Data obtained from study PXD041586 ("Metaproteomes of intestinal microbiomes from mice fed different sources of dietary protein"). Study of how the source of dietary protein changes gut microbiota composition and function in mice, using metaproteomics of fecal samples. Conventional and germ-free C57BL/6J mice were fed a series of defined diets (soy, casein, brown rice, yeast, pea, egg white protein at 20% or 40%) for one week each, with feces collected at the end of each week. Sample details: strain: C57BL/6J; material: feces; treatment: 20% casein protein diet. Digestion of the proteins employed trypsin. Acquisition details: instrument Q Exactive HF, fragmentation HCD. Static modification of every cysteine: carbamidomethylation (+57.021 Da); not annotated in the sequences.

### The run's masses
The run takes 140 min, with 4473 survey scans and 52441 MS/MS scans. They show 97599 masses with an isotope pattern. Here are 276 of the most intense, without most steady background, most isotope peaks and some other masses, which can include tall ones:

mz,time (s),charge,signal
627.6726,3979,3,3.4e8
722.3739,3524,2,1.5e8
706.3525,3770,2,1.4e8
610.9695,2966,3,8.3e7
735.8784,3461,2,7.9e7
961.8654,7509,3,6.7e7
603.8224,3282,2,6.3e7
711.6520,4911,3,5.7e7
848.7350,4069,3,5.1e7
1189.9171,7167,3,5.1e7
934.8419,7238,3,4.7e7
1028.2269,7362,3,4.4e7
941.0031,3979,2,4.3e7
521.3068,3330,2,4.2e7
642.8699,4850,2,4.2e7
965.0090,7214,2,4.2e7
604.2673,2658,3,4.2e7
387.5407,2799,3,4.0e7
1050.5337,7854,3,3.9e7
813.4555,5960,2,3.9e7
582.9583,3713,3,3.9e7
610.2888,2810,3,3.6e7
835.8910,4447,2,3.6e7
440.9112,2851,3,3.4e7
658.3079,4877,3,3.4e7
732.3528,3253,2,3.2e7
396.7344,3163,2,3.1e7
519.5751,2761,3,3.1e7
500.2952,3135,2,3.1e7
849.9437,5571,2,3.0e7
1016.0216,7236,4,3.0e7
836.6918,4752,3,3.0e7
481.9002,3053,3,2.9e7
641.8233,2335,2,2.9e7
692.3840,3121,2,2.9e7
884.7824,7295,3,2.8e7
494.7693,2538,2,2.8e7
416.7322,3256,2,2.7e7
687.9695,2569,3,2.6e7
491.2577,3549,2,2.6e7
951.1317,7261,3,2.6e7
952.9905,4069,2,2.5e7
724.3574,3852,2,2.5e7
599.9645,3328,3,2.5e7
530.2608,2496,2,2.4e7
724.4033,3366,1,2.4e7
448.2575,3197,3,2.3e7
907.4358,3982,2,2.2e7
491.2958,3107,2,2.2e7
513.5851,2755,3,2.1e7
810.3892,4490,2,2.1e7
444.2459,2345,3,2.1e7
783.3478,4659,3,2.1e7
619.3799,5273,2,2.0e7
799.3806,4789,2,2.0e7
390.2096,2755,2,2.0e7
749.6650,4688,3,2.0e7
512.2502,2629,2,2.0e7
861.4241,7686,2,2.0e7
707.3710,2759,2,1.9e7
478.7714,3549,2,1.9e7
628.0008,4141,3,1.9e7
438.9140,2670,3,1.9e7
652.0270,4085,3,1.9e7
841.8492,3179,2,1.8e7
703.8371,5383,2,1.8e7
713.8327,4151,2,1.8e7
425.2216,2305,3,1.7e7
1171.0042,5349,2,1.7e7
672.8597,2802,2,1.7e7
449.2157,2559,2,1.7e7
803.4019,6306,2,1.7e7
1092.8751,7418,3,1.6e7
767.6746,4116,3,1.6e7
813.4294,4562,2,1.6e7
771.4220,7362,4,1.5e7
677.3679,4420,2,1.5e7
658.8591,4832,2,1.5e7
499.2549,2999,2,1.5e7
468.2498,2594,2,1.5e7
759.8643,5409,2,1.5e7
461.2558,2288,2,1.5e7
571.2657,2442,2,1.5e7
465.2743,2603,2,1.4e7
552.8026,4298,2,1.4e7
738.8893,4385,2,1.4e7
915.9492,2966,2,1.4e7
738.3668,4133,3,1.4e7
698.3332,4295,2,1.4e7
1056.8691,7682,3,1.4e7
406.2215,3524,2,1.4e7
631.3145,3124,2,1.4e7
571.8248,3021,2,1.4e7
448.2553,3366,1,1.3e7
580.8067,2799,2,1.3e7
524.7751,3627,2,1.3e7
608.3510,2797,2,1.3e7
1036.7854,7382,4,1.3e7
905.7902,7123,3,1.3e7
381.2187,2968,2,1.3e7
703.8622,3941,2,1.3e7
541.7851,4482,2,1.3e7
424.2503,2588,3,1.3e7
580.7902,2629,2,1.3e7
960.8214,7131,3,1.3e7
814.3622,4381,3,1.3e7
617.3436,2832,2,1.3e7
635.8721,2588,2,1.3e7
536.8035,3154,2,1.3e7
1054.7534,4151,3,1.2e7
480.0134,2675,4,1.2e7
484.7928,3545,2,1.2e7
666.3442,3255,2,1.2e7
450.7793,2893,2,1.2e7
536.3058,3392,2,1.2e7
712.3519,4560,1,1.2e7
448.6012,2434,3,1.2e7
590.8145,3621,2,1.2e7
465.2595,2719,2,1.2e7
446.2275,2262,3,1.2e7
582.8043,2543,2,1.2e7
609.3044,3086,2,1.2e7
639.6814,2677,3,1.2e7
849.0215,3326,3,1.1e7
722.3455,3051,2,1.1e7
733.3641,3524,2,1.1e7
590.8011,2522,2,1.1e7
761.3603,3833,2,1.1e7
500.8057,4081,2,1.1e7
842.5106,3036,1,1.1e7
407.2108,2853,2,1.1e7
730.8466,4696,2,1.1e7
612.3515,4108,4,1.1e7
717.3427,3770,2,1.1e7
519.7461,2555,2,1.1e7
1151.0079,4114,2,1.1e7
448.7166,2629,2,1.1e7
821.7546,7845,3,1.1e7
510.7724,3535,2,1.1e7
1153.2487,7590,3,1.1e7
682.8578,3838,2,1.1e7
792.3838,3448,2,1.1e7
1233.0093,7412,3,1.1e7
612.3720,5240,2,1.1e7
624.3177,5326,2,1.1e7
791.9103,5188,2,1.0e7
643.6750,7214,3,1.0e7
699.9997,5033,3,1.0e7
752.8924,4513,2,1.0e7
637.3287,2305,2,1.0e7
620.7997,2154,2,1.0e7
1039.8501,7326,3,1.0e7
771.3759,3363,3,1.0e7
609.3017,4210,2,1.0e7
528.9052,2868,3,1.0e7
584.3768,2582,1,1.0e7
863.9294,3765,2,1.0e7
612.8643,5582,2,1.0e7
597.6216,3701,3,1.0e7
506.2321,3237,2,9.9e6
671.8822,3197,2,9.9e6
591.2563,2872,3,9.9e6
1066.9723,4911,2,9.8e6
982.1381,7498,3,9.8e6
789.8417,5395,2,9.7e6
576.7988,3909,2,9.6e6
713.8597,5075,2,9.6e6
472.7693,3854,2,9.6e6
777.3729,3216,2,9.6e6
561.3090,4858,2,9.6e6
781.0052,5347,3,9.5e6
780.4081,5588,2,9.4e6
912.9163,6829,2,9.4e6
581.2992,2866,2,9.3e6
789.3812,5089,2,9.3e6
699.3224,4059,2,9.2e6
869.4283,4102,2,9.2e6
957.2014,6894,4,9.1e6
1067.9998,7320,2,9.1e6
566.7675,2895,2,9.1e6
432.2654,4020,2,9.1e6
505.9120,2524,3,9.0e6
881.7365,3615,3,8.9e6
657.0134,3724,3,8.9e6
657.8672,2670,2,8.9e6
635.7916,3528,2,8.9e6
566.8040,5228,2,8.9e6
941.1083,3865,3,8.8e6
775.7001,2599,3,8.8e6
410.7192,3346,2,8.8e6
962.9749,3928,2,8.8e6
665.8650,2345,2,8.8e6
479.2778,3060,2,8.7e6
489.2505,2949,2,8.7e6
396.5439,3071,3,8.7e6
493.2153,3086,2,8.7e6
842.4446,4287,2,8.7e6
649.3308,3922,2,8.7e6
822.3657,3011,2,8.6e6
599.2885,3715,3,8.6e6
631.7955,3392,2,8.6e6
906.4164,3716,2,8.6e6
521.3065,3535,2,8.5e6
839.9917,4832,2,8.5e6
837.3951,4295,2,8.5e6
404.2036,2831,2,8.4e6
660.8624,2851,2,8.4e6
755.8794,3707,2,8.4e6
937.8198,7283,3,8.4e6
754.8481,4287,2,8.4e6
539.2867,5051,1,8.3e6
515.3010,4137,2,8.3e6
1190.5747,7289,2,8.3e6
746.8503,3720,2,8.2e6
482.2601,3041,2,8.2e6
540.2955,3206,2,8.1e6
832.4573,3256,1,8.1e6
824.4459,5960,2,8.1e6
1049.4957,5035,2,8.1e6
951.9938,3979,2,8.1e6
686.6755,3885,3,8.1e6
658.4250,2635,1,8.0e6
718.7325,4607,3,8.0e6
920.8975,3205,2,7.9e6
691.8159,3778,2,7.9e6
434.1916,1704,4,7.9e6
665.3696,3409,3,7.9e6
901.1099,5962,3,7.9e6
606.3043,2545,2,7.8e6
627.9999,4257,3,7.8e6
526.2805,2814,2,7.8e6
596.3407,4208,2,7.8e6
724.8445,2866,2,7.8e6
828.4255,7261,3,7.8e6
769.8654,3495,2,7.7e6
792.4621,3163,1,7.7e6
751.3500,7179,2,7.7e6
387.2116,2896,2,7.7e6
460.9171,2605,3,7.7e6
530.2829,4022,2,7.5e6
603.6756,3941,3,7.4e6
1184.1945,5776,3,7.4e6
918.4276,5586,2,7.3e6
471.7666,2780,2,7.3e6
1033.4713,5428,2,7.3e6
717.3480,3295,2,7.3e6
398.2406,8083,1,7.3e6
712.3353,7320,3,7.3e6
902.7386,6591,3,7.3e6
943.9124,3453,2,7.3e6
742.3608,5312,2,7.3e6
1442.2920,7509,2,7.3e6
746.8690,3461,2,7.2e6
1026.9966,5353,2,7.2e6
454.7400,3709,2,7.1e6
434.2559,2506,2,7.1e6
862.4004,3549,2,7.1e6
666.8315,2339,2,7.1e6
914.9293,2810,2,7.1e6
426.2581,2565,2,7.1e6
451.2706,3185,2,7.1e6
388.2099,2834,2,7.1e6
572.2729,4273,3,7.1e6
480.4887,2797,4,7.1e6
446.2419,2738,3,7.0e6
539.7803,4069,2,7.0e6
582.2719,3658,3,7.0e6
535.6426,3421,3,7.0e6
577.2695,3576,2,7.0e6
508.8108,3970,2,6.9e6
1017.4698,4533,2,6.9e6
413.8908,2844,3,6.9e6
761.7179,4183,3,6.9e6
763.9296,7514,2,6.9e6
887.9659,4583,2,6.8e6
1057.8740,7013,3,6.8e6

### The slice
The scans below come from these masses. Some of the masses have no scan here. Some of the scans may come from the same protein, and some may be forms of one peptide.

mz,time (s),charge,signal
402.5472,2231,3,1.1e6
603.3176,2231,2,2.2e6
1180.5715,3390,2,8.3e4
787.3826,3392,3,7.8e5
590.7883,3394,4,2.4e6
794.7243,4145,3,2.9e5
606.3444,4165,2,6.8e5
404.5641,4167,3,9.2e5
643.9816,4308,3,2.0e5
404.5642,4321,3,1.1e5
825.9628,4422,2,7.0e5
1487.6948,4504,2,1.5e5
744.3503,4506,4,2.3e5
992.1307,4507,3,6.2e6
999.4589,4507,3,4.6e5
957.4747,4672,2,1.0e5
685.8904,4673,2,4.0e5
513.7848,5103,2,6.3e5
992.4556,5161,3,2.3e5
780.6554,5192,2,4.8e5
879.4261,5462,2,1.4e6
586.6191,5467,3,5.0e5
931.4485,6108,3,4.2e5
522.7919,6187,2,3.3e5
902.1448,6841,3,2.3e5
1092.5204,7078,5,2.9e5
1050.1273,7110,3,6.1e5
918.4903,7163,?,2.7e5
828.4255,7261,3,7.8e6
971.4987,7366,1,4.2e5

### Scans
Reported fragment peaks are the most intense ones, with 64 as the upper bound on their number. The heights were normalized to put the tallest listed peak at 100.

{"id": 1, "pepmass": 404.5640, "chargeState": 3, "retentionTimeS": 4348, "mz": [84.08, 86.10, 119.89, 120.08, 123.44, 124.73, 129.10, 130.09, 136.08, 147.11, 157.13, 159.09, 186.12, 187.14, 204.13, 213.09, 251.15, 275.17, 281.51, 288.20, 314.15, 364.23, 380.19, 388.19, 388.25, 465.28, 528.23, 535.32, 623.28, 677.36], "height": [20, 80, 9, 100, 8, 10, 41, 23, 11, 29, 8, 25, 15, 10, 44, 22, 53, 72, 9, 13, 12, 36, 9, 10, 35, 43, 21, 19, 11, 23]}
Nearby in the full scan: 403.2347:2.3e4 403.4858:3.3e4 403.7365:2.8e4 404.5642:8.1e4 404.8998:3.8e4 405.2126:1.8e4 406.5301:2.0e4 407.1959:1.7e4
Identified fragments:
147.11  y1 +K
204.13  y2 +G
275.17  y3 +A
388.25  y4 +L
535.32  y5 +F
251.15  b2 +IH
364.23  b3 +L
465.28  b4 +T
677.36  b6 +PD
129.10  y1-H2O
130.09  y1-NH3
186.12  y2-H2O
213.09  internal-PD
84.08  immonium K-NH3
86.10  immonium L/I
120.08  immonium F
Top candidate: IHLTPDFLAGK - secure
Source protein: Calcium-activated chloride channel regulator 1 (Clca1, Q9D7Z6, Mus musculus)

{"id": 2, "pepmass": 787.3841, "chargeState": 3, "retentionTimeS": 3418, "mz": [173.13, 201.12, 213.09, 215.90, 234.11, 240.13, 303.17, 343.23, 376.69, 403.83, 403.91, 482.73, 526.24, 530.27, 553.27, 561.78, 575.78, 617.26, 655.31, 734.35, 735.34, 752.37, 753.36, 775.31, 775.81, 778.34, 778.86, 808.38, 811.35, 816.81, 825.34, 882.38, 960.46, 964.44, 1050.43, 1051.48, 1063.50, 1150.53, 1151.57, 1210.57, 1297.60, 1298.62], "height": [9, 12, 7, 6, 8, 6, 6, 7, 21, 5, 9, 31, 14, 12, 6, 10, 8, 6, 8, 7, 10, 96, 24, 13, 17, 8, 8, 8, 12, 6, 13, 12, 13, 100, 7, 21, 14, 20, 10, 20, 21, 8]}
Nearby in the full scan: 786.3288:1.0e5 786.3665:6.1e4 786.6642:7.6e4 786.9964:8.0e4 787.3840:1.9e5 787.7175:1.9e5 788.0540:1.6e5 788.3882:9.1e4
Identified fragments:
655.31  y5
752.37  y6 +P
376.69  y6++
964.44  y8 +PD
482.73  y8++
1063.50  y9 +V
1210.57  y10 +F
735.34  y12++ +CV
201.12  b2 +VT
1051.48  b9
526.24  b9++
1150.53  b10 +V
575.78  b10++
1297.60  b11 +F
734.35  y6-H2O
240.13  b3-H2O
173.13  a2
213.09  internal-PD
Top candidate: VTGLYKDNCVFVPDPHQNEK - probable
Source protein: Calcium-activated chloride channel regulator 1 (Clca1, Q9D7Z6, Mus musculus)

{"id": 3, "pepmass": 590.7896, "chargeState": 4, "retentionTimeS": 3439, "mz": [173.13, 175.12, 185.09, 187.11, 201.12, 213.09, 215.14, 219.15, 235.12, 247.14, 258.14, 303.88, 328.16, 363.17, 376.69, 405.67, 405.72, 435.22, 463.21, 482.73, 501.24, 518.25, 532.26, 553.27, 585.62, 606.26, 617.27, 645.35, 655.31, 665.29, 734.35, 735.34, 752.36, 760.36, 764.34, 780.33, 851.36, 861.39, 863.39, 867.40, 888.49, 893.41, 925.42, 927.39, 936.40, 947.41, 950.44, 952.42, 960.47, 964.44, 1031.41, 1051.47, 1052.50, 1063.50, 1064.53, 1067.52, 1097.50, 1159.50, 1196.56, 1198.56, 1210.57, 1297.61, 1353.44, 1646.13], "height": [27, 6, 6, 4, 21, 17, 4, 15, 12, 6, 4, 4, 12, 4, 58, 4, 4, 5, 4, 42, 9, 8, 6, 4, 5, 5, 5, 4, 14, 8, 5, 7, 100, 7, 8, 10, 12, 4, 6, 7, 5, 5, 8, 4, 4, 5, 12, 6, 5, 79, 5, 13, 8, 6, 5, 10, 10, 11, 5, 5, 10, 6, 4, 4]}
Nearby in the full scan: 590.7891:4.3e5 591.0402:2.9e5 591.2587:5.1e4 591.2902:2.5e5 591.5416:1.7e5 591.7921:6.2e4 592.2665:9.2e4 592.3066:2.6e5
Same neutral mass as scan 2, in a different charge state and at about the same time. The peaks in common include scan 2's b11, y5, y6, y6++, y8, y8++, y10 and y12++.
Identified fragments:
518.25  y4
655.31  y5 +H
328.16  y5++
752.36  y6 +P
376.69  y6++
867.40  y7 +D
964.44  y8 +P
482.73  y8++
532.26  y9++ +V
1210.57  y10 +F
735.34  y12++ +CV
201.12  b2 +VT
258.14  b3 +G
1051.47  b9
1297.61  b11 +VF
501.24  y4-NH3
734.35  y6-H2O
947.41  y8-NH3
645.35  b6-NH3
173.13  a2
185.09  internal-PD-CO
213.09  internal-PD
219.15  internal-VF-CO
235.12  internal-PH
247.14  internal-VF
363.17  internal-PHQ
435.22  internal-TGLY
606.26  internal-PHQNE
Top candidate: VTGLYKDNCVFVPDPHQNEK - secure
Source protein: Calcium-activated chloride channel regulator 1 (Clca1, Q9D7Z6, Mus musculus)

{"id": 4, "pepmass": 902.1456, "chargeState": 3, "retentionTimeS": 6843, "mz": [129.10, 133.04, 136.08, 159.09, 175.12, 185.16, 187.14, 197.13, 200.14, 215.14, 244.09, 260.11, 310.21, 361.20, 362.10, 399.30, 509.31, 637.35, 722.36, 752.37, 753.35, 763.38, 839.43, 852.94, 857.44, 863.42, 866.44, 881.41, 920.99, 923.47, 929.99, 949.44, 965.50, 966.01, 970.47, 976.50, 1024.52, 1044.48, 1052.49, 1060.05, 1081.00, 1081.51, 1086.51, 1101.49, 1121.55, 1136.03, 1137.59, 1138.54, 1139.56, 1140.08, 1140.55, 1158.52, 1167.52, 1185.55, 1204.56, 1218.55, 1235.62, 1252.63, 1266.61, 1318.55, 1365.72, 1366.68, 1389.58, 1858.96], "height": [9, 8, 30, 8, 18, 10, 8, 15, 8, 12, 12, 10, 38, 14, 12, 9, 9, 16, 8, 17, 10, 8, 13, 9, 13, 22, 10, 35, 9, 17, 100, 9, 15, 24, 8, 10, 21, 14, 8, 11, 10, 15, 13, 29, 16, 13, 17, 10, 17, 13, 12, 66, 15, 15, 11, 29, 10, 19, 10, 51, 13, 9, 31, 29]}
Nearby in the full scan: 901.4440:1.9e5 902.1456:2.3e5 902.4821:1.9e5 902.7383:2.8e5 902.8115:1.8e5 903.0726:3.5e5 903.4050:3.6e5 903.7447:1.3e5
Identified fragments:
509.31  y4
866.44  y7 +DLE
923.47  y8 +G
1024.52  y9 +T
1137.59  y10 +L
1252.63  y11 +D
1365.72  y12 +L
852.94  y15++ +PLE
1858.96  y17 +PG
929.99  y17++
965.50  y18++ +A
1139.56  y21++ +CST
215.14  b2 +LT
129.10  y1-H2O
1235.62  y11-NH3
920.99  y17-H2O++
197.13  b2-H2O
310.21  b3-H2O
187.14  a2
133.04  immonium C(cam)
966.01  y18++ iso1
Top candidate: LTLVCSTAPGPLELDLTGDLESFKK - probable
Source protein: Rho GDP-dissociation inhibitor 1 (Arhgdia, Q99PT1, Mus musculus)
Probable co-eluting peptide: FGQGTGPIVMDDVACGGYEDYLWR (3+), giving y1 175.12, y2 361.20, y5 752.37, b9 857.44, y6 881.41, y7 1044.48, y8 1101.49, y10 1318.55, y11 1389.58

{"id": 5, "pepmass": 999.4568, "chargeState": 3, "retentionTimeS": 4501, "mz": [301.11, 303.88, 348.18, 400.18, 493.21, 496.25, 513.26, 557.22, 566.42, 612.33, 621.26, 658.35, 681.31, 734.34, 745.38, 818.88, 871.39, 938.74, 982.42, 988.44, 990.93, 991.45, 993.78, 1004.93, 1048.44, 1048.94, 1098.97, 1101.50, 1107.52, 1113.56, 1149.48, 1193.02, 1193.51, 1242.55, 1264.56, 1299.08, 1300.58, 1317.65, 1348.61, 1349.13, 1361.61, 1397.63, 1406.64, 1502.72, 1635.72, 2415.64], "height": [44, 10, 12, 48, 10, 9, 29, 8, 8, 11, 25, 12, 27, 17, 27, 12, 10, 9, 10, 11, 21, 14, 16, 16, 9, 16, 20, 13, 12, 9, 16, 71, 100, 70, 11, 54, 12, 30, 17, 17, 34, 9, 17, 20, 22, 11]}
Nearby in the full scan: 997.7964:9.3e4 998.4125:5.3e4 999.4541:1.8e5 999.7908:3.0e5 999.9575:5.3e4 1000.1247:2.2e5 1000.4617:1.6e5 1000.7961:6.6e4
Identified fragments:
493.21  y4
621.26  y6 +GA
734.34  y7 +I
1101.50  y10 +TEH
1264.56  y11 +Y
1361.61  y12 +P
681.31  y12++
1004.93  y18++
1048.44  y19++ +S
1098.97  y20++ +T
1193.02  y22++ +ST
1242.55  y23++ +V
1299.08  y24++ +L
1348.61  y25++ +V
301.11  b3 +NAD
400.18  b4 +V
513.26  b5 +L
612.33  b6 +V
1635.72  b16
982.42  y9-H2O
1397.63  y26-NH3++
496.25  b5-NH3
993.78  precursor-NH3+++
1048.94  y19++ iso1
Top candidate: NADVLVSTTSPLGNDEPYTEHIGACGEK and a sodium ion in place of a proton (+21.982 Da), position not fixed by the fragments - uncertain
Source protein: Calcium-activated chloride channel regulator 1 (Clca1, Q9D7Z6, Mus musculus), if the peptide is right

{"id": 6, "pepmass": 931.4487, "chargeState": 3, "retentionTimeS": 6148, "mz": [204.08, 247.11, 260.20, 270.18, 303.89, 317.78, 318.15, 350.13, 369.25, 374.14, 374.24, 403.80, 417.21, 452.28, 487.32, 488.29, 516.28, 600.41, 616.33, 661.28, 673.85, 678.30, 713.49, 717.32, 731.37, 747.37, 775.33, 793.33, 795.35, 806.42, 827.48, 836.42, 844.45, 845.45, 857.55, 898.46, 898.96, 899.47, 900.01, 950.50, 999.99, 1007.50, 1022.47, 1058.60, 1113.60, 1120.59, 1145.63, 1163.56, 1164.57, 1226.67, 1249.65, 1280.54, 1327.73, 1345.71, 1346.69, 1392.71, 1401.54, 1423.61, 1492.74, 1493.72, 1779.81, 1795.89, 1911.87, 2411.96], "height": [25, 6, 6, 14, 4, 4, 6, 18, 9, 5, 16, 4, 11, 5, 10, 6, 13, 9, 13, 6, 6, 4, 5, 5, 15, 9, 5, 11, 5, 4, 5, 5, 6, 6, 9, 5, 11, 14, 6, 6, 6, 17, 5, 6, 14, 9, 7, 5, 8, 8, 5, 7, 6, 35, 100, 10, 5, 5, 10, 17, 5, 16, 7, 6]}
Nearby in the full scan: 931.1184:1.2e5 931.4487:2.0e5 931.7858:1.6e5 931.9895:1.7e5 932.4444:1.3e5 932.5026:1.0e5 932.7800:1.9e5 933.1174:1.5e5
Identified fragments: no assignments
Top candidate: no peptide assigned

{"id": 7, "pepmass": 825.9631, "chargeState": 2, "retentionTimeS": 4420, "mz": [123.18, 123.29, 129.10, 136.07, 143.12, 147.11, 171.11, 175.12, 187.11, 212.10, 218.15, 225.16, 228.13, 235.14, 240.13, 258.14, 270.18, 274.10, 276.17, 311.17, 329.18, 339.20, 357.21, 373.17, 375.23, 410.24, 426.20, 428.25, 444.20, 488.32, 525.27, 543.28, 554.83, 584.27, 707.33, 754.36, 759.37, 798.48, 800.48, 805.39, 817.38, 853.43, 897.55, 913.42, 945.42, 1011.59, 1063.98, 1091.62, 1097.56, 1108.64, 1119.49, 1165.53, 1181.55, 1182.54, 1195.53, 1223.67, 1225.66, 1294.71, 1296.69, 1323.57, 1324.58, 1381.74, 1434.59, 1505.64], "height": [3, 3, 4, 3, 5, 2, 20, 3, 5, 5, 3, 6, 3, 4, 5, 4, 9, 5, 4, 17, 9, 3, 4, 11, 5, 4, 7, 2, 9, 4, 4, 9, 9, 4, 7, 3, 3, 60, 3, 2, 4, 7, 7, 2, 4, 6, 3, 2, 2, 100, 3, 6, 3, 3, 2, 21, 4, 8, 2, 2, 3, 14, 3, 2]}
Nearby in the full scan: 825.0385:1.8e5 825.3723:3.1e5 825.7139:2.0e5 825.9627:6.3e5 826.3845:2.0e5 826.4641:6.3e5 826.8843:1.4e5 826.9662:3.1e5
Identified fragments:
175.12  y1 +R
276.17  y2 +T
375.23  y3 +V
488.32  y4 +I
798.48  y7 +PNV
897.55  y8 +V
1011.59  y9 +N
1108.64  y10 +P
554.83  y10++
1223.67  y11 +D
1294.71  y12 +A
1381.74  y13 +S
171.11  b2 +VA
270.18  b3 +V
357.21  b4 +S
428.25  b5 +A
543.28  b6 +D
754.36  b8 +PN
853.43  b9 +V
1091.62  y10-NH3
339.20  b4-H2O
410.24  b5-H2O
525.27  b6-H2O
143.12  a2
187.11  internal-VS
212.10  internal-PN
240.13  internal-AVS-H2O
258.14  internal-AVS
274.10  internal-SAD
311.17  internal-PNV
329.18  internal-AVSA
373.17  internal-VSAD
426.20  internal-DPNV
Top candidate: VAVSADPNVPNVIVTR - secure
Source protein: Rho GDP-dissociation inhibitor 1 (Arhgdia, Q99PT1, Mus musculus)

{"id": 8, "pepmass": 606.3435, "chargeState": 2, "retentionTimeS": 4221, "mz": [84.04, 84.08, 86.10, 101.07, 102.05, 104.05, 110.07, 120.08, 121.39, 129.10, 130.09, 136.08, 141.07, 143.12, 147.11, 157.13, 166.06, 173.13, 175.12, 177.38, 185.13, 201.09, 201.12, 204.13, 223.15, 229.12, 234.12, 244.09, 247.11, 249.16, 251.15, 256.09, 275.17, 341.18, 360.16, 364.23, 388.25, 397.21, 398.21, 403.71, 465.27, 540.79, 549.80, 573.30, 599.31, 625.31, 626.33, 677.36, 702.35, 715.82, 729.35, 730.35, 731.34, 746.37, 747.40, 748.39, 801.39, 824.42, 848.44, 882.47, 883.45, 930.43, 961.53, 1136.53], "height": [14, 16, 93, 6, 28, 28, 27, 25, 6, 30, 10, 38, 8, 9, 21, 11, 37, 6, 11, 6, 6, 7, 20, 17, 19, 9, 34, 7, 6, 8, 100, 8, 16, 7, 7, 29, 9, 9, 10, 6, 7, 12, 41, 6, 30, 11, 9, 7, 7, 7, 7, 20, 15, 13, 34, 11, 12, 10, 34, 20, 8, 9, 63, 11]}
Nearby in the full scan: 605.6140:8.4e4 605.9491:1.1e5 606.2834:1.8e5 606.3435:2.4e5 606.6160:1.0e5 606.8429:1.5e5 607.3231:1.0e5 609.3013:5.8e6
Same neutral mass as scan 1, in a different charge state, but 2 min earlier. Shared peaks include that scan's b2, b3, b6, y1, y2, y3 and y4.
Identified fragments:
147.11  y1 +K
204.13  y2 +G
275.17  y3 +A
388.25  y4 +L
747.40  y7 +PDF
848.44  y8 +T
961.53  y9 +L
549.80  y10++ +H
251.15  b2 +IH
364.23  b3 +L
677.36  b6 +TPD
824.42  b7 +F
129.10  y1-H2O
130.09  y1-NH3
540.79  y10-H2O++
403.71  b7-H2O++
223.15  a2
157.13  internal-LA-CO
185.13  internal-LA
84.08  immonium K-NH3
86.10  immonium L/I
110.07  immonium H
120.08  immonium F
Top candidate: IHLTPDFLAGK - secure
Source protein: Calcium-activated chloride channel regulator 1 (Clca1, Q9D7Z6, Mus musculus)

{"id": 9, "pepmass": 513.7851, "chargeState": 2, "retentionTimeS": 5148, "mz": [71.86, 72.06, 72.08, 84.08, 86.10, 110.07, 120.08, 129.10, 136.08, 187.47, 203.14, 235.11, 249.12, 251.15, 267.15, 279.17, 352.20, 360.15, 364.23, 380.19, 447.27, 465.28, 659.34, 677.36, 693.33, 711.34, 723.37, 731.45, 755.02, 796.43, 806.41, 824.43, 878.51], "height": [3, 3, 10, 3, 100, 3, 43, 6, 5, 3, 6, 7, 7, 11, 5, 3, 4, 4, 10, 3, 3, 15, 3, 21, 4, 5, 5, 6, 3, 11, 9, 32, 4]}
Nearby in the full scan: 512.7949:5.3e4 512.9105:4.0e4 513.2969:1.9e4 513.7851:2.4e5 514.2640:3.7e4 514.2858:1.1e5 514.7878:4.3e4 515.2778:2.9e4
Relative to scan 1, the neutral mass is about 185.11 Da lighter. The peaks in common include scan 1's b2, b3, b4 and b6. Moved by the same mass: scan 1's y4 to 203.14 (y2 here).
Identified fragments:
203.14  y2 +LA
251.15  b2 +IH
364.23  b3 +L
465.28  b4 +T
677.36  b6 +PD
824.43  b7 +F
447.27  b4-H2O
806.41  b7-H2O
796.43  a7
352.20  internal-HLT
360.15  internal-PDF
86.10  immonium L/I
110.07  immonium H
120.08  immonium F
Top candidate: IHLTPDFLA - secure
Source protein: Calcium-activated chloride channel regulator 1 (Clca1, Q9D7Z6, Mus musculus)

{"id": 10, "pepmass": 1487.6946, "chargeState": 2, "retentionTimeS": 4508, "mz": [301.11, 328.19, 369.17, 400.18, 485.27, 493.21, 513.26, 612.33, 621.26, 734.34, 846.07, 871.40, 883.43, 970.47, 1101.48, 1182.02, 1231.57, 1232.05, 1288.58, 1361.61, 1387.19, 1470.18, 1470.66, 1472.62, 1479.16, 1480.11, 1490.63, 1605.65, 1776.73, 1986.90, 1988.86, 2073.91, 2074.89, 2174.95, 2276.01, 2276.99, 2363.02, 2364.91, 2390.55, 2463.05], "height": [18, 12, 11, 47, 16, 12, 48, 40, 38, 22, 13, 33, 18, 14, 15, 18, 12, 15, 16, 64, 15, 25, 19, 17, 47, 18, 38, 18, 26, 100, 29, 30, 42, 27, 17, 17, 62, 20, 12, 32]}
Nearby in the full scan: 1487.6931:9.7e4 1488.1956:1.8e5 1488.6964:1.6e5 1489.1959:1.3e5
Identified fragments:
493.21  y4
621.26  y6 +GA
734.34  y7 +I
871.40  y8 +H
1101.48  y10 +TE
1361.61  y12 +PY
1490.63  y13 +E
1605.65  y14 +D
1776.73  y16 +GN
1986.90  y18 +PL
2073.91  y19 +S
2174.95  y20 +T
2276.01  y21 +T
2363.02  y22 +S
1182.02  y22++
1231.57  y23++ +V
301.11  b3 +NAD
400.18  b4 +V
513.26  b5 +L
612.33  b6 +V
1472.62  y13-H2O
883.43  b9-H2O
970.47  b10-H2O
485.27  a5
1479.16  precursor-NH3++
328.19  internal-DVL
2074.89  y19 iso1
Top candidate: NADVLVSTTSPLGNDEPYTEHIGACGEK - secure
Source protein: Calcium-activated chloride channel regulator 1 (Clca1, Q9D7Z6, Mus musculus)

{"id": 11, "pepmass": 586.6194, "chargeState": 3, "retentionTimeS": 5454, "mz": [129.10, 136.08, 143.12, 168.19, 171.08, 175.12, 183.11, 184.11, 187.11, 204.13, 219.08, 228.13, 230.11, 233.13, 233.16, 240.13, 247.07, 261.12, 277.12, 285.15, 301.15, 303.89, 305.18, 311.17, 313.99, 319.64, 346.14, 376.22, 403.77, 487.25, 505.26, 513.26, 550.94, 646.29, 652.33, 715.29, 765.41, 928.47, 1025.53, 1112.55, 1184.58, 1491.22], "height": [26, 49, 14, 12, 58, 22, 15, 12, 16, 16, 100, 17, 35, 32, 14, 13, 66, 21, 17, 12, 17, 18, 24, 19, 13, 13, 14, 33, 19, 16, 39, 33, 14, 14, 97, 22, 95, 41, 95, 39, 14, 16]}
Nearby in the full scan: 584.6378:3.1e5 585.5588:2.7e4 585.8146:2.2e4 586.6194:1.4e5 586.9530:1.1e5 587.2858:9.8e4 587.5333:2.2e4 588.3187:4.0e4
Identified fragments:
204.13  y2 +GK
305.18  y3 +T
376.22  y4 +A
505.26  y5 +E
652.33  y6 +F
765.41  y7 +L
928.47  y8 +Y
1025.53  y9 +P
513.26  y9++
1112.55  y10 +S
247.07  b2 +DM
346.14  b3 +V
646.29  b6 +TQA
129.10  y1-H2O
187.11  y2-NH3
487.25  y5-H2O
219.08  a2
230.11  internal-TQ
233.13  internal-PY-CO
261.12  internal-PY
277.12  internal-FE
301.15  internal-TQA
136.08  immonium Y
Top candidate: DMVTQASPYLFEATGK - secure
Source protein: Calcium-activated chloride channel regulator 1 (Clca1, Q9D7Z6, Mus musculus)

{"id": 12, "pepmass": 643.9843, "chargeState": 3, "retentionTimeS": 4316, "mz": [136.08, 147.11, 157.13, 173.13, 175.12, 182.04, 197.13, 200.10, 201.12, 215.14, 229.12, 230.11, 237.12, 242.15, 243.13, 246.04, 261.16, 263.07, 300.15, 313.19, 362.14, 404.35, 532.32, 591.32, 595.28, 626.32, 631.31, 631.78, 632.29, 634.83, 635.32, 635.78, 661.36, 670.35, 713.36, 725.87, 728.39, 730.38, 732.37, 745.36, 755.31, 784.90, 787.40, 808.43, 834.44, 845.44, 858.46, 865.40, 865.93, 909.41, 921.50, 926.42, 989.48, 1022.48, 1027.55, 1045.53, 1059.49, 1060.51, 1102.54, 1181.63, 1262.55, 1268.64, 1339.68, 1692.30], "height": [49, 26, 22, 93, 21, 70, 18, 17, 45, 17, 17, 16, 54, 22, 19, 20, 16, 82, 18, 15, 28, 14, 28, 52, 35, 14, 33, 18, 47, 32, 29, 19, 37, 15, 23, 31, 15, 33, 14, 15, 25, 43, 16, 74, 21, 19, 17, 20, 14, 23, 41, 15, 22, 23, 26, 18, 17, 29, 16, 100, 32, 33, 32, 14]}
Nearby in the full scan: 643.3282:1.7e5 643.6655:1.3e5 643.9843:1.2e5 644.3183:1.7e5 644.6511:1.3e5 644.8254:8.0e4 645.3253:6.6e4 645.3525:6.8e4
Identified fragments:
175.12  y1 +R
532.32  y5
661.36  y6 +E
808.43  y7 +F
921.50  y8 +L
1181.63  y10 +PY
591.32  y10++
1268.64  y11 +S
634.83  y11++
1339.68  y12 +A
670.35  y12++
784.90  y14++ +TQ
834.44  y15++ +V
263.07  b2 +DM[Oxidation]
362.14  b3 +V
626.32  y11-NH3++
725.87  y13-NH3++
230.11  internal-ATG
136.08  immonium Y
Top candidate: DM[Oxidation]VTQASPYLFEATGKR - secure
Source protein: Calcium-activated chloride channel regulator 1 (Clca1, Q9D7Z6, Mus musculus)

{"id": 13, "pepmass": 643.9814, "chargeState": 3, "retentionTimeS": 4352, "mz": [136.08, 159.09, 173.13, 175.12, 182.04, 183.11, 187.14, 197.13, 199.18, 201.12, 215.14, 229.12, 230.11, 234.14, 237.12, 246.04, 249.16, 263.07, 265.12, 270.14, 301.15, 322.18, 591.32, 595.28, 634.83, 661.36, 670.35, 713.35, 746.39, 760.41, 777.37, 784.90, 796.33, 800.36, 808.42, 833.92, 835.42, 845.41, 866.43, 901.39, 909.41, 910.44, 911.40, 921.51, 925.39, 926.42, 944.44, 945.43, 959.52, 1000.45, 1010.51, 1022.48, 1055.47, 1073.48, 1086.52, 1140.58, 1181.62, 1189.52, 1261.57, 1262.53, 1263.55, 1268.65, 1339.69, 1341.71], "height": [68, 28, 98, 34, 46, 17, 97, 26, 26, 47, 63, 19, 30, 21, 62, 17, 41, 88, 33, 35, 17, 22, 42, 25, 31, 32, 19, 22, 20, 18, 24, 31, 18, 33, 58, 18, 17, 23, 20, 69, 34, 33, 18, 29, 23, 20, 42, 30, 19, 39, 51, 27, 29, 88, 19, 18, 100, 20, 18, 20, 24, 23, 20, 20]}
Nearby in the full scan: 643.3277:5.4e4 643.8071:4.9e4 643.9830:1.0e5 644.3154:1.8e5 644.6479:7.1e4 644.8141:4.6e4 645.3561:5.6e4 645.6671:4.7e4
Same precursor as scan 12. Recurring here: that scan's y8, y10, y10++, y11, y11++, y12, y12++ and y14++.
Identified fragments:
175.12  y1 +R
661.36  y6
808.42  y7 +F
921.51  y8 +L
1181.62  y10 +PY
591.32  y10++
1268.65  y11 +S
634.83  y11++
1339.69  y12 +A
670.35  y12++
784.90  y14++ +TQ
263.07  b2 +DM[Oxidation]
322.18  y6-H2O++
945.43  b9-CH4SO
230.11  internal-ATG
301.15  internal-TQA
136.08  immonium Y
Top candidate: DM[Oxidation]VTQASPYLFEATGKR - probable
Source protein: Calcium-activated chloride channel regulator 1 (Clca1, Q9D7Z6, Mus musculus)

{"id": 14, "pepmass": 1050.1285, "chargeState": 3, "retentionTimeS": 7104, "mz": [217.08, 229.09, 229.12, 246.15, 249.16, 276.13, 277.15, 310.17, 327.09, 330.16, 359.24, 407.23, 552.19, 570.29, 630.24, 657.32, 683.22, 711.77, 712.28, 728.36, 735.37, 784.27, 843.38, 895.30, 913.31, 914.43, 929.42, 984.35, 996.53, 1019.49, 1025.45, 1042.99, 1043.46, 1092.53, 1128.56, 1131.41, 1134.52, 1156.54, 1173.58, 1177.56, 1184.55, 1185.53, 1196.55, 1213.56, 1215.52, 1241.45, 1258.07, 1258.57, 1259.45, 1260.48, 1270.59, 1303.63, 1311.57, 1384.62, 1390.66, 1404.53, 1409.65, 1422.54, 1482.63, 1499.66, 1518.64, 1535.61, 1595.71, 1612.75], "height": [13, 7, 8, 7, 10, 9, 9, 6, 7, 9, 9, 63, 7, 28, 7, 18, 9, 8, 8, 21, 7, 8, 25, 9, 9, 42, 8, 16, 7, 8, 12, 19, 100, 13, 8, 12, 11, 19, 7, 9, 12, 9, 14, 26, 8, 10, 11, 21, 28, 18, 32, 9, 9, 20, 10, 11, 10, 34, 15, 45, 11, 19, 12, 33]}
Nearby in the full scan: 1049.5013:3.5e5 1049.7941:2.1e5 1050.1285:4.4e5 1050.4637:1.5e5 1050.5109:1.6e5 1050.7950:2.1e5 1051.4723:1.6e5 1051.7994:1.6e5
Identified fragments:
310.17  y2 +YK
407.23  y3 +P
570.29  y4 +Y
657.32  y5 +S
728.36  y6 +A
843.38  y7 +D
914.43  y8 +A
1043.46  y9 +E
1156.54  y10 +I
1213.56  y11 +G
1270.59  y12 +G
1384.62  y13 +N
1499.66  y14 +D
1612.75  y15 +I
552.19  b6
683.22  b7 +M
784.27  b8 +T
913.31  b9 +E
984.35  b10 +A
1131.41  b11 +F
1259.45  b12 +Q
1422.54  b13 +Y
1535.61  b14 +I
1025.45  y9-H2O
1196.55  y11-NH3
1482.63  y14-NH3
1595.71  y15-NH3
895.30  b9-H2O
1241.45  b12-H2O
1404.53  b13-H2O
229.09  internal-NGG
229.12  internal-ID
249.16  internal-YI-CO
276.13  internal-FQ
277.15  internal-YI
Top candidate: GCGGGYMTEAFQYIIDNGGIEADASYPYK selected as M+1 - secure
Source protein: Cathepsin S (Ctss, O70370, Mus musculus)

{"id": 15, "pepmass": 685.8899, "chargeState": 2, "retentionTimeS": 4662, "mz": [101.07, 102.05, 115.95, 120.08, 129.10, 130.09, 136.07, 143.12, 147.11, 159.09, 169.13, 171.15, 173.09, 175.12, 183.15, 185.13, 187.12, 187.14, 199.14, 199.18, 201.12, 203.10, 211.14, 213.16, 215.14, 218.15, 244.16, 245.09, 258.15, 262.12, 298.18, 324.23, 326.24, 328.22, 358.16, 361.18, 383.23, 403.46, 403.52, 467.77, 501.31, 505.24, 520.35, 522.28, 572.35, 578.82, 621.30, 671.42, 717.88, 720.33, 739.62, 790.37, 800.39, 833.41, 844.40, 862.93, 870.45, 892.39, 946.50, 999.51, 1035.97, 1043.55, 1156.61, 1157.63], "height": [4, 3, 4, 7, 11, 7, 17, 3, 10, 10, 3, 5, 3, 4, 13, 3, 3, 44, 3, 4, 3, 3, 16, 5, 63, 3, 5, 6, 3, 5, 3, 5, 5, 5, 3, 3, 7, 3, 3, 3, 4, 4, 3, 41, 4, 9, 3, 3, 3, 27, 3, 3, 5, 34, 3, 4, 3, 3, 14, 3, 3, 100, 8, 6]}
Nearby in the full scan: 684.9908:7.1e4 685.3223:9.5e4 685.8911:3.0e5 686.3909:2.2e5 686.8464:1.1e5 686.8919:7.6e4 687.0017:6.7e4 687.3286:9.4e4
Identified fragments:
147.11  y1 +K
244.16  y2 +P
505.24  y4 +CT
720.33  y6 +SQ
833.41  y7 +I
946.50  y8 +L
1043.55  y9 +P
522.28  y9++
578.82  y10++ +I
215.14  b2 +TI
328.22  b3 +I
129.10  y1-H2O
130.09  y1-NH3
520.35  b5-H2O
187.14  a2
183.15  internal-IP-CO
201.12  internal-IS
211.14  internal-IP
324.23  internal-IIP
101.07  immonium Q
Top candidate: TIIPLISQCTPK - secure
Source protein: Malate dehydrogenase, mitochondrial (Mdh2, P08249, Mus musculus)

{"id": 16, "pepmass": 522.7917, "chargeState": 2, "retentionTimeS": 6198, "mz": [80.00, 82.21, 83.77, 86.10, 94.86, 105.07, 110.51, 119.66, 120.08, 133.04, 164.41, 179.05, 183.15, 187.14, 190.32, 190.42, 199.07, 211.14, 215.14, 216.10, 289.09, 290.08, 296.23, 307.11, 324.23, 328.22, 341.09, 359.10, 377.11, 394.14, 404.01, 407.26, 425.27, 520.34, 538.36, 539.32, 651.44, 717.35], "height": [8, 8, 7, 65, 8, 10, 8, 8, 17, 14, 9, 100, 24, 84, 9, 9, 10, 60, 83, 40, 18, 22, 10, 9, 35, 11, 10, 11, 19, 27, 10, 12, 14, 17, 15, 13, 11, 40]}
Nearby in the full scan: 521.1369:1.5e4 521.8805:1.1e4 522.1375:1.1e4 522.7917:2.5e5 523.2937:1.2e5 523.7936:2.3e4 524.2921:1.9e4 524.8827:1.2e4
Compared with scan 15, this peptide measures about 326.20 Da lighter. Shared peaks include that scan's b2 and b3. Shifted by that mass: scan 15's y4 to 179.05 (y1 here), y6 to 394.14 (y3 here), y9 to 717.35 (y6 here).
Identified fragments:
179.05  y1 +C
307.11  y2 +Q
394.14  y3 +S
717.35  y6 +PLI
215.14  b2 +TI
328.22  b3 +I
425.27  b4 +P
538.36  b5 +L
651.44  b6 +I
289.09  y2-H2O
290.08  y2-NH3
377.11  y3-NH3
407.26  b4-H2O
520.34  b5-H2O
187.14  a2
183.15  internal-IP-CO
211.14  internal-IP
216.10  internal-SQ
324.23  internal-IIP
539.32  internal-PLISQ
86.10  immonium L/I
133.04  immonium C(cam)
Top candidate: TIIPLISQC - secure
Source protein: Malate dehydrogenase, mitochondrial (Mdh2, P08249, Mus musculus)

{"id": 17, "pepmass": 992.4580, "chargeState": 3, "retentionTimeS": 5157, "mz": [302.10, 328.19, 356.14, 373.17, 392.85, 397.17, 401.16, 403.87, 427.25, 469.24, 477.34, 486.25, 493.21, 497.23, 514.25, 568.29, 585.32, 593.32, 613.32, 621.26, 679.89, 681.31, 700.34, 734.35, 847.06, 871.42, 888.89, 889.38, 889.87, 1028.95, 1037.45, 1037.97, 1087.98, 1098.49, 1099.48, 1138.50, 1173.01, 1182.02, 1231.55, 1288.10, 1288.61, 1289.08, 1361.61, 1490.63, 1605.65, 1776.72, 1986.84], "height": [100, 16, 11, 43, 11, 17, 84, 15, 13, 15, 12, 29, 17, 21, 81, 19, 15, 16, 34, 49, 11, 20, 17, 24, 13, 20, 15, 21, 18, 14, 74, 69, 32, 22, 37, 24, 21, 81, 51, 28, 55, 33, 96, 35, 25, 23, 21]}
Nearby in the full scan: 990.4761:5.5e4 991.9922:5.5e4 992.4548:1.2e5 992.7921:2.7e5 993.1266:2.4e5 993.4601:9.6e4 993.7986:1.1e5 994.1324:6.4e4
Relative to scan 10, the neutral mass is about 0.98 Da heavier. The peaks in common include that scan's y4, y6, y7, y12, y22++ and y23++. Moved by the same mass: scan 10's b3 to 302.10, b4 to 401.16, b5 to 514.25, b6 to 613.32.
Identified fragments:
493.21  y4
621.26  y6 +GA
734.35  y7 +I
1361.61  y12
681.31  y12++
888.89  y16++
1037.45  y19++ +SPL
1087.98  y20++ +T
1138.50  y21++ +T
1182.02  y22++ +S
1231.55  y23++ +V
1288.10  y24++ +L
302.10  b3 +N[Deamidated]AD
401.16  b4 +V
514.25  b5 +L
613.32  b6 +V
700.34  b7 +S
1028.95  y19-NH3++
1173.01  y22-H2O++
373.17  a4
486.25  a5
585.32  a6
328.19  internal-DVL
427.25  internal-DVLV
497.23  internal-PLGND
889.38  y16++ iso1
1288.61  y24++ iso1
Top candidate: N[Deamidated]ADVLVSTTSPLGNDEPYTEHIGACGEK - probable
Source protein: Calcium-activated chloride channel regulator 1 (Clca1, Q9D7Z6, Mus musculus)

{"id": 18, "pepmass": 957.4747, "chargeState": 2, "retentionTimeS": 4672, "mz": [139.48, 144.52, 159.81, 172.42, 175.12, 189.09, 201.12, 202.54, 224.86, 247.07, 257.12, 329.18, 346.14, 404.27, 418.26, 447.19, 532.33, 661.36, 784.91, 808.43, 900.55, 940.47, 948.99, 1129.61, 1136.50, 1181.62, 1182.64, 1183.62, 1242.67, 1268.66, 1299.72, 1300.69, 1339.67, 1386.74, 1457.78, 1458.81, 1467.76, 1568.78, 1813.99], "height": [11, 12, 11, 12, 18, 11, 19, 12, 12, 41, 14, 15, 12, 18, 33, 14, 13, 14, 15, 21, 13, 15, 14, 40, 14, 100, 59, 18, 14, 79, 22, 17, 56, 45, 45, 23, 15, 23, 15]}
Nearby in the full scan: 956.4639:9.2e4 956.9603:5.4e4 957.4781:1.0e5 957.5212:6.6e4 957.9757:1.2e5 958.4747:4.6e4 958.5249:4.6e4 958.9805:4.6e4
Against scan 13, the neutral mass is about 15.99 Da lighter. Recurring here: scan 13's y1, y6, y7, y10, y11 and y14++.
Identified fragments:
175.12  y1 +R
532.33  y5
661.36  y6 +E
808.43  y7 +F
1181.62  y10 +PYL
1268.66  y11 +S
1467.76  y13 +QA
1568.78  y14 +T
784.91  y14++
247.07  b2 +DM
346.14  b3 +V
447.19  b4 +T
329.18  internal-VTQ
Top candidate: DMVTQASPYLFEATGKR - secure
Source protein: Calcium-activated chloride channel regulator 1 (Clca1, Q9D7Z6, Mus musculus)

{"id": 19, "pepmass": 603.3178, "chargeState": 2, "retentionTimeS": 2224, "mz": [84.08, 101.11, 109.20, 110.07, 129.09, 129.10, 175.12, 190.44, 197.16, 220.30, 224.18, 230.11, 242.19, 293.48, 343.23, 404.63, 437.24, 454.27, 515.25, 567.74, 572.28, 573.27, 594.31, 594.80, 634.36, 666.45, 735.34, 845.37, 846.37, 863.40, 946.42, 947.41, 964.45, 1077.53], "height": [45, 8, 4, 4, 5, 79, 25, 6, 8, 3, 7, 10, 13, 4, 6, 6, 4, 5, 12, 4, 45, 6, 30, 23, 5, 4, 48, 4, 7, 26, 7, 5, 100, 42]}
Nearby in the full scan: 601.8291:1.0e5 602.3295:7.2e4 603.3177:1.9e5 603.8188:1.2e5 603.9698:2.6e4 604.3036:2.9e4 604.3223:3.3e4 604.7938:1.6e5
Identified fragments:
175.12  y1 +R
515.25  y4 +PQD
572.28  y5 +G
735.34  y6 +Y
863.40  y7 +Q
964.45  y8 +T
1077.53  y9 +L
242.19  b2 +KL
343.23  b3 +T
634.36  b5 +QY
846.37  y7-NH3
224.18  b2-H2O
454.27  b4-NH3
101.11  a1
594.31  precursor-H2O++
594.80  precursor-NH3++
230.11  internal-TQ
84.08  immonium K-NH3
Top candidate: KLTQYGPQDR - secure
Source protein: Calcium-activated chloride channel regulator 1 (Clca1, Q9D7Z6, Mus musculus)

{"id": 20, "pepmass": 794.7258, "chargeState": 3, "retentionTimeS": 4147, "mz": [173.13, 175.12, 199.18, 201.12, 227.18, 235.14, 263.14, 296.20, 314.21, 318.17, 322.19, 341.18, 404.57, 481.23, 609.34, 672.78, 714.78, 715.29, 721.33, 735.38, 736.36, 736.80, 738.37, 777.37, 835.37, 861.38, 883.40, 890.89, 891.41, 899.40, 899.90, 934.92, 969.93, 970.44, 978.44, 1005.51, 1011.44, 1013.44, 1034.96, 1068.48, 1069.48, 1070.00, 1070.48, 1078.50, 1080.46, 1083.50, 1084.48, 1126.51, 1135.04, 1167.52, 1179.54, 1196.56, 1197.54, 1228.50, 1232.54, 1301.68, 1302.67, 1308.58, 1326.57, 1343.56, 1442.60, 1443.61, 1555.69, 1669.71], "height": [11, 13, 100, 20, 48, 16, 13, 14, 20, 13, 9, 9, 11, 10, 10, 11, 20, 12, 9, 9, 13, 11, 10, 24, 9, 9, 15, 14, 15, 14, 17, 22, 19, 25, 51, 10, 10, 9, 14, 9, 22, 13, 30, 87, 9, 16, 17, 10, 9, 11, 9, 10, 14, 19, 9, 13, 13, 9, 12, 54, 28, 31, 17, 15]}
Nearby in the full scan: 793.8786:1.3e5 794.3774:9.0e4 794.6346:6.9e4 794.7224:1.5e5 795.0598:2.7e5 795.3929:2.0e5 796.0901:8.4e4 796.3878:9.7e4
Identified fragments:
318.17  y3 +GNK
481.23  y4 +Y
609.34  y5 +K
738.37  y6 +E
1068.48  y9 +SNE
1228.50  y10 +C
1343.56  y11 +D
1442.60  y12 +V
1555.69  y13 +L
1669.71  y14 +N
835.37  y14++
899.40  y15++ +Q
934.92  y16++ +A
978.44  y17++ +S
1034.96  y18++ +L
1078.50  y19++ +S
1135.04  y20++ +I
227.18  b2 +LI
314.21  b3 +S
890.89  y15-NH3++
969.93  y17-NH3++
1069.48  y19-H2O++
1070.00  y19-NH3++
1126.51  y20-NH3++
296.20  b3-H2O
199.18  a2
173.13  internal-IS-CO
201.12  internal-IS
899.90  y15++ iso1
970.44  y17-NH3++ iso1
1443.61  y12 iso1
Top candidate: LISLSAQNLVDCSNEEKYGNK - secure
Source protein: Cathepsin S (Ctss, O70370, Mus musculus)

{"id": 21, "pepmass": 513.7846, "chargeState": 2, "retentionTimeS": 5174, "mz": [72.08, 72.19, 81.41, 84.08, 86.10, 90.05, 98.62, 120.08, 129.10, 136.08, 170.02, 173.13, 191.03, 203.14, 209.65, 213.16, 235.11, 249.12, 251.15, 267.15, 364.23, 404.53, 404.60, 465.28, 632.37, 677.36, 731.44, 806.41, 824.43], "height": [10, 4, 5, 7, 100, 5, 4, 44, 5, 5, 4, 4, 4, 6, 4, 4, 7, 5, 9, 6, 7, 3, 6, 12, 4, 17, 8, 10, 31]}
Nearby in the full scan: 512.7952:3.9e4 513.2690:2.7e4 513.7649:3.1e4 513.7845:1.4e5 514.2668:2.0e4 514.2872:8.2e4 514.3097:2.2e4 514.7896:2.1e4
Same precursor as scan 9 and at about the same time. Recurring here: scan 9's b2, b3, b4, b6, b7 and y2.
Identified fragments:
90.05  y1 +A
203.14  y2 +L
251.15  b2 +IH
364.23  b3 +L
465.28  b4 +T
677.36  b6 +PD
824.43  b7 +F
806.41  b7-H2O
86.10  immonium L/I
120.08  immonium F
Top candidate: IHLTPDFLA - secure
Source protein: Calcium-activated chloride channel regulator 1 (Clca1, Q9D7Z6, Mus musculus)

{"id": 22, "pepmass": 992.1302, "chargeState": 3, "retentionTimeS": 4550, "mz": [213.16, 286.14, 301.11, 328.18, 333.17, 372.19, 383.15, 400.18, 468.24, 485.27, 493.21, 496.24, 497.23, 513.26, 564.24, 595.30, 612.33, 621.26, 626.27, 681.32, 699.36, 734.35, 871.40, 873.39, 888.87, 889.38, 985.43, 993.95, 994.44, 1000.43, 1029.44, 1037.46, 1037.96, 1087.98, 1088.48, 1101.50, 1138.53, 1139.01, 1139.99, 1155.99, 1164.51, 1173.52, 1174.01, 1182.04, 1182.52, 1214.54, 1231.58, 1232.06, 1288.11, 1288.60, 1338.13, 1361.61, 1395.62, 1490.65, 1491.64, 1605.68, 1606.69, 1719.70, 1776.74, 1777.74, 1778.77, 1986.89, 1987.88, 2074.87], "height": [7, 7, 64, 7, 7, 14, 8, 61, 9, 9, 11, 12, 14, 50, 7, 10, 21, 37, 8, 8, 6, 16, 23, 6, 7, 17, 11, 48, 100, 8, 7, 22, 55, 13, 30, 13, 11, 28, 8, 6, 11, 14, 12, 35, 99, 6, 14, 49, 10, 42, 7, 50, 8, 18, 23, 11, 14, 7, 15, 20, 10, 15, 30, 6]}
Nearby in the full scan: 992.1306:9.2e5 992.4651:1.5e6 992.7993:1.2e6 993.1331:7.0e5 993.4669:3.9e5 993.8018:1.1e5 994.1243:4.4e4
The same neutral mass as scan 10, at another charge. Recurring here: scan 10's y8, y10, y12, y13, y16, y18, y22++ and y23++.
Identified fragments:
333.17  y3 +GEK
493.21  y4 +C
564.24  y5 +A
621.26  y6 +G
734.35  y7 +I
871.40  y8 +H
1000.43  y9 +E
1101.50  y10 +T
1361.61  y12 +PY
681.32  y12++
1490.65  y13 +E
1605.68  y14 +D
1719.70  y15 +N
1776.74  y16 +G
888.87  y16++
1986.89  y18 +PL
993.95  y18++
1037.46  y19++ +S
1087.98  y20++ +T
1182.04  y22++ +ST
1231.58  y23++ +V
1288.11  y24++ +L
301.11  b3 +NAD
400.18  b4 +V
513.26  b5 +L
612.33  b6 +V
699.36  b7 +S
985.43  y18-NH3++
1173.52  y22-NH3++
383.15  b4-NH3
496.24  b5-NH3
595.30  b6-NH3
372.19  a4
485.27  a5
213.16  internal-VL
286.14  internal-ADV
328.18  internal-DVL
497.23  internal-PLGND
626.27  internal-PLGNDE
994.44  y18++ iso1
1088.48  y20++ iso1
1491.64  y13 iso1
1606.69  y14 iso1
1777.74  y16 iso1
1987.88  y18 iso1
Top candidate: NADVLVSTTSPLGNDEPYTEHIGACGEK - secure
Source protein: Calcium-activated chloride channel regulator 1 (Clca1, Q9D7Z6, Mus musculus)

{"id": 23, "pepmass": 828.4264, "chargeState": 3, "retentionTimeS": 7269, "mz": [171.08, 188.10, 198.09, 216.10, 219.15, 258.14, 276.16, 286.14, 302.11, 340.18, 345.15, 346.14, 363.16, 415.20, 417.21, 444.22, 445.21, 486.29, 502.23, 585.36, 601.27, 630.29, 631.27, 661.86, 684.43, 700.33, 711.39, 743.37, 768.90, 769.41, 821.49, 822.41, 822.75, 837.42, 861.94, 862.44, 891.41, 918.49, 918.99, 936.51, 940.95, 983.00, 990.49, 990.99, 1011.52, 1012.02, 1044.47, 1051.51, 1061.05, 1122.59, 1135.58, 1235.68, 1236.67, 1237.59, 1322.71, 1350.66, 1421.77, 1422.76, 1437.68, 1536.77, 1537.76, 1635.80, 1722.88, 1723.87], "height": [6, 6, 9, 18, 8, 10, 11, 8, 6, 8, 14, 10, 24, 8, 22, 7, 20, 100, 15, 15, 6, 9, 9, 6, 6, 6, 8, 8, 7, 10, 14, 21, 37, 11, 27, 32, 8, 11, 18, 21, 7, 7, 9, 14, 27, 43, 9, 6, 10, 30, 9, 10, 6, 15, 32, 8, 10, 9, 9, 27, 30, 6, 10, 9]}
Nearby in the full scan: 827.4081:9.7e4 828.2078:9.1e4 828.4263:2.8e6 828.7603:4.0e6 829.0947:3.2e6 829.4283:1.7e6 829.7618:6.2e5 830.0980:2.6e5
Identified fragments:
276.16  y2 +EK
486.29  y4 +PL
585.36  y5 +V
684.43  y6 +V
821.49  y7 +H
936.51  y8 +D
1122.59  y9 +W
1235.68  y10 +L
1322.71  y11 +S
661.86  y11++
1421.77  y12 +V
711.39  y12++
768.90  y13++ +D
1722.88  y14 +W
861.94  y14++
918.49  y15++ +I
983.00  y16++ +E
1011.52  y17++ +G
1061.05  y18++ +V
216.10  b2 +QS
363.16  b3 +F
258.14  y2-H2O
198.09  b2-H2O
345.15  b3-H2O
346.14  b3-NH3
444.22  b4-H2O
445.21  b4-NH3
502.23  b5-NH3
630.29  b6-H2O
631.27  b6-NH3
743.37  b7-H2O
1044.47  b9-H2O
891.41  b15-H2O++
940.95  b16-H2O++
990.49  b17-H2O++
188.10  a2
822.41  precursor-H2O+++
822.75  precursor-NH3+++
286.14  internal-VGE
302.11  internal-WD
340.18  internal-PLE
415.20  internal-IWD
769.41  y13++ iso1
862.44  y14++ iso1
918.99  y15++ iso1
990.99  b17-H2O++ iso1
1012.02  y17++ iso1
Top candidate: QSFVGEIWDVSLWDHVVPLEK - secure
Source protein: Mucosal pentraxin (Mptx1, Q8R1M8, Mus musculus)

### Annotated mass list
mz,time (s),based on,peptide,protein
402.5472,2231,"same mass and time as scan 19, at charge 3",KLTQYGPQDR,Clca1
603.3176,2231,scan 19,KLTQYGPQDR,Clca1
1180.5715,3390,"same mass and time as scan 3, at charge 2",VTGLYKDNCVFVPDPHQNEK,Clca1
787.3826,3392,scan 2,VTGLYKDNCVFVPDPHQNEK,Clca1
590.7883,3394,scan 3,VTGLYKDNCVFVPDPHQNEK,Clca1
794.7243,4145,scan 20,LISLSAQNLVDCSNEEKYGNK,Ctss
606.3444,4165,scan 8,IHLTPDFLAGK,Clca1
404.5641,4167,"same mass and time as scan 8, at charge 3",IHLTPDFLAGK,Clca1
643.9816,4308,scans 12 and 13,DM[Oxidation]VTQASPYLFEATGKR,Clca1
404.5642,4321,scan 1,IHLTPDFLAGK,Clca1
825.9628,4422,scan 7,VAVSADPNVPNVIVTR,Arhgdia
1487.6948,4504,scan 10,NADVLVSTTSPLGNDEPYTEHIGACGEK,Clca1
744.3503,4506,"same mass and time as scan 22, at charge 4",NADVLVSTTSPLGNDEPYTEHIGACGEK,Clca1
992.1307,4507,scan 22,NADVLVSTTSPLGNDEPYTEHIGACGEK,Clca1
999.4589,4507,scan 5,NADVLVSTTSPLGNDEPYTEHIGACGEK with a sodium ion in place of a proton (+21.982 Da); the site is not settled (only a guess),"Clca1, if the peptide is right"
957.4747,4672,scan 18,DMVTQASPYLFEATGKR,Clca1
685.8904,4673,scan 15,TIIPLISQCTPK,Mdh2
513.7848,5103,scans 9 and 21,IHLTPDFLA,Clca1
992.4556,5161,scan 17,N[Deamidated]ADVLVSTTSPLGNDEPYTEHIGACGEK,Clca1
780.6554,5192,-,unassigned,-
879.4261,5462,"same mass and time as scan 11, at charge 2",DMVTQASPYLFEATGK,Clca1
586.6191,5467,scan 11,DMVTQASPYLFEATGK,Clca1
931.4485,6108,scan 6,unassigned,-
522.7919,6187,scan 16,TIIPLISQC,Mdh2
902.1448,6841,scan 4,LTLVCSTAPGPLELDLTGDLESFKK,Arhgdia
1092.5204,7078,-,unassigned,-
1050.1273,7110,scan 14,GCGGGYMTEAFQYIIDNGGIEADASYPYK selected as M+1,Ctss
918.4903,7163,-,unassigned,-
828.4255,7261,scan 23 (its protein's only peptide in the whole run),QSFVGEIWDVSLWDHVVPLEK,Mptx1 (rests on one peptide)
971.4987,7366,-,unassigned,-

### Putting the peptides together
- Scans 1, 2, 3, 8, 9, 10, 11, 12, 13, 17, 18, 19, 21 and 22: 7 peptides of Calcium-activated chloride channel regulator 1 (Clca1, Q9D7Z6, Mus musculus). These scans cover residues 55-71, 101-128, 132-152 and 216-235 of its 913 residues. Scan 5 may belong here too.
- Scans 4 and 7: 2 peptides of Rho GDP-dissociation inhibitor 1 (Arhgdia, Q99PT1, Mus musculus). These scans cover residues 59-99 of its 204 residues.
- Scans 14 and 20: 2 peptides of Cathepsin S (Ctss, O70370, Mus musculus). These scans cover residues 167-216 of its 340 residues.
- Scans 15 and 16: 2 peptides of Malate dehydrogenase, mitochondrial (Mdh2, P08249, Mus musculus). These scans cover residues 204-215 of its 338 residues.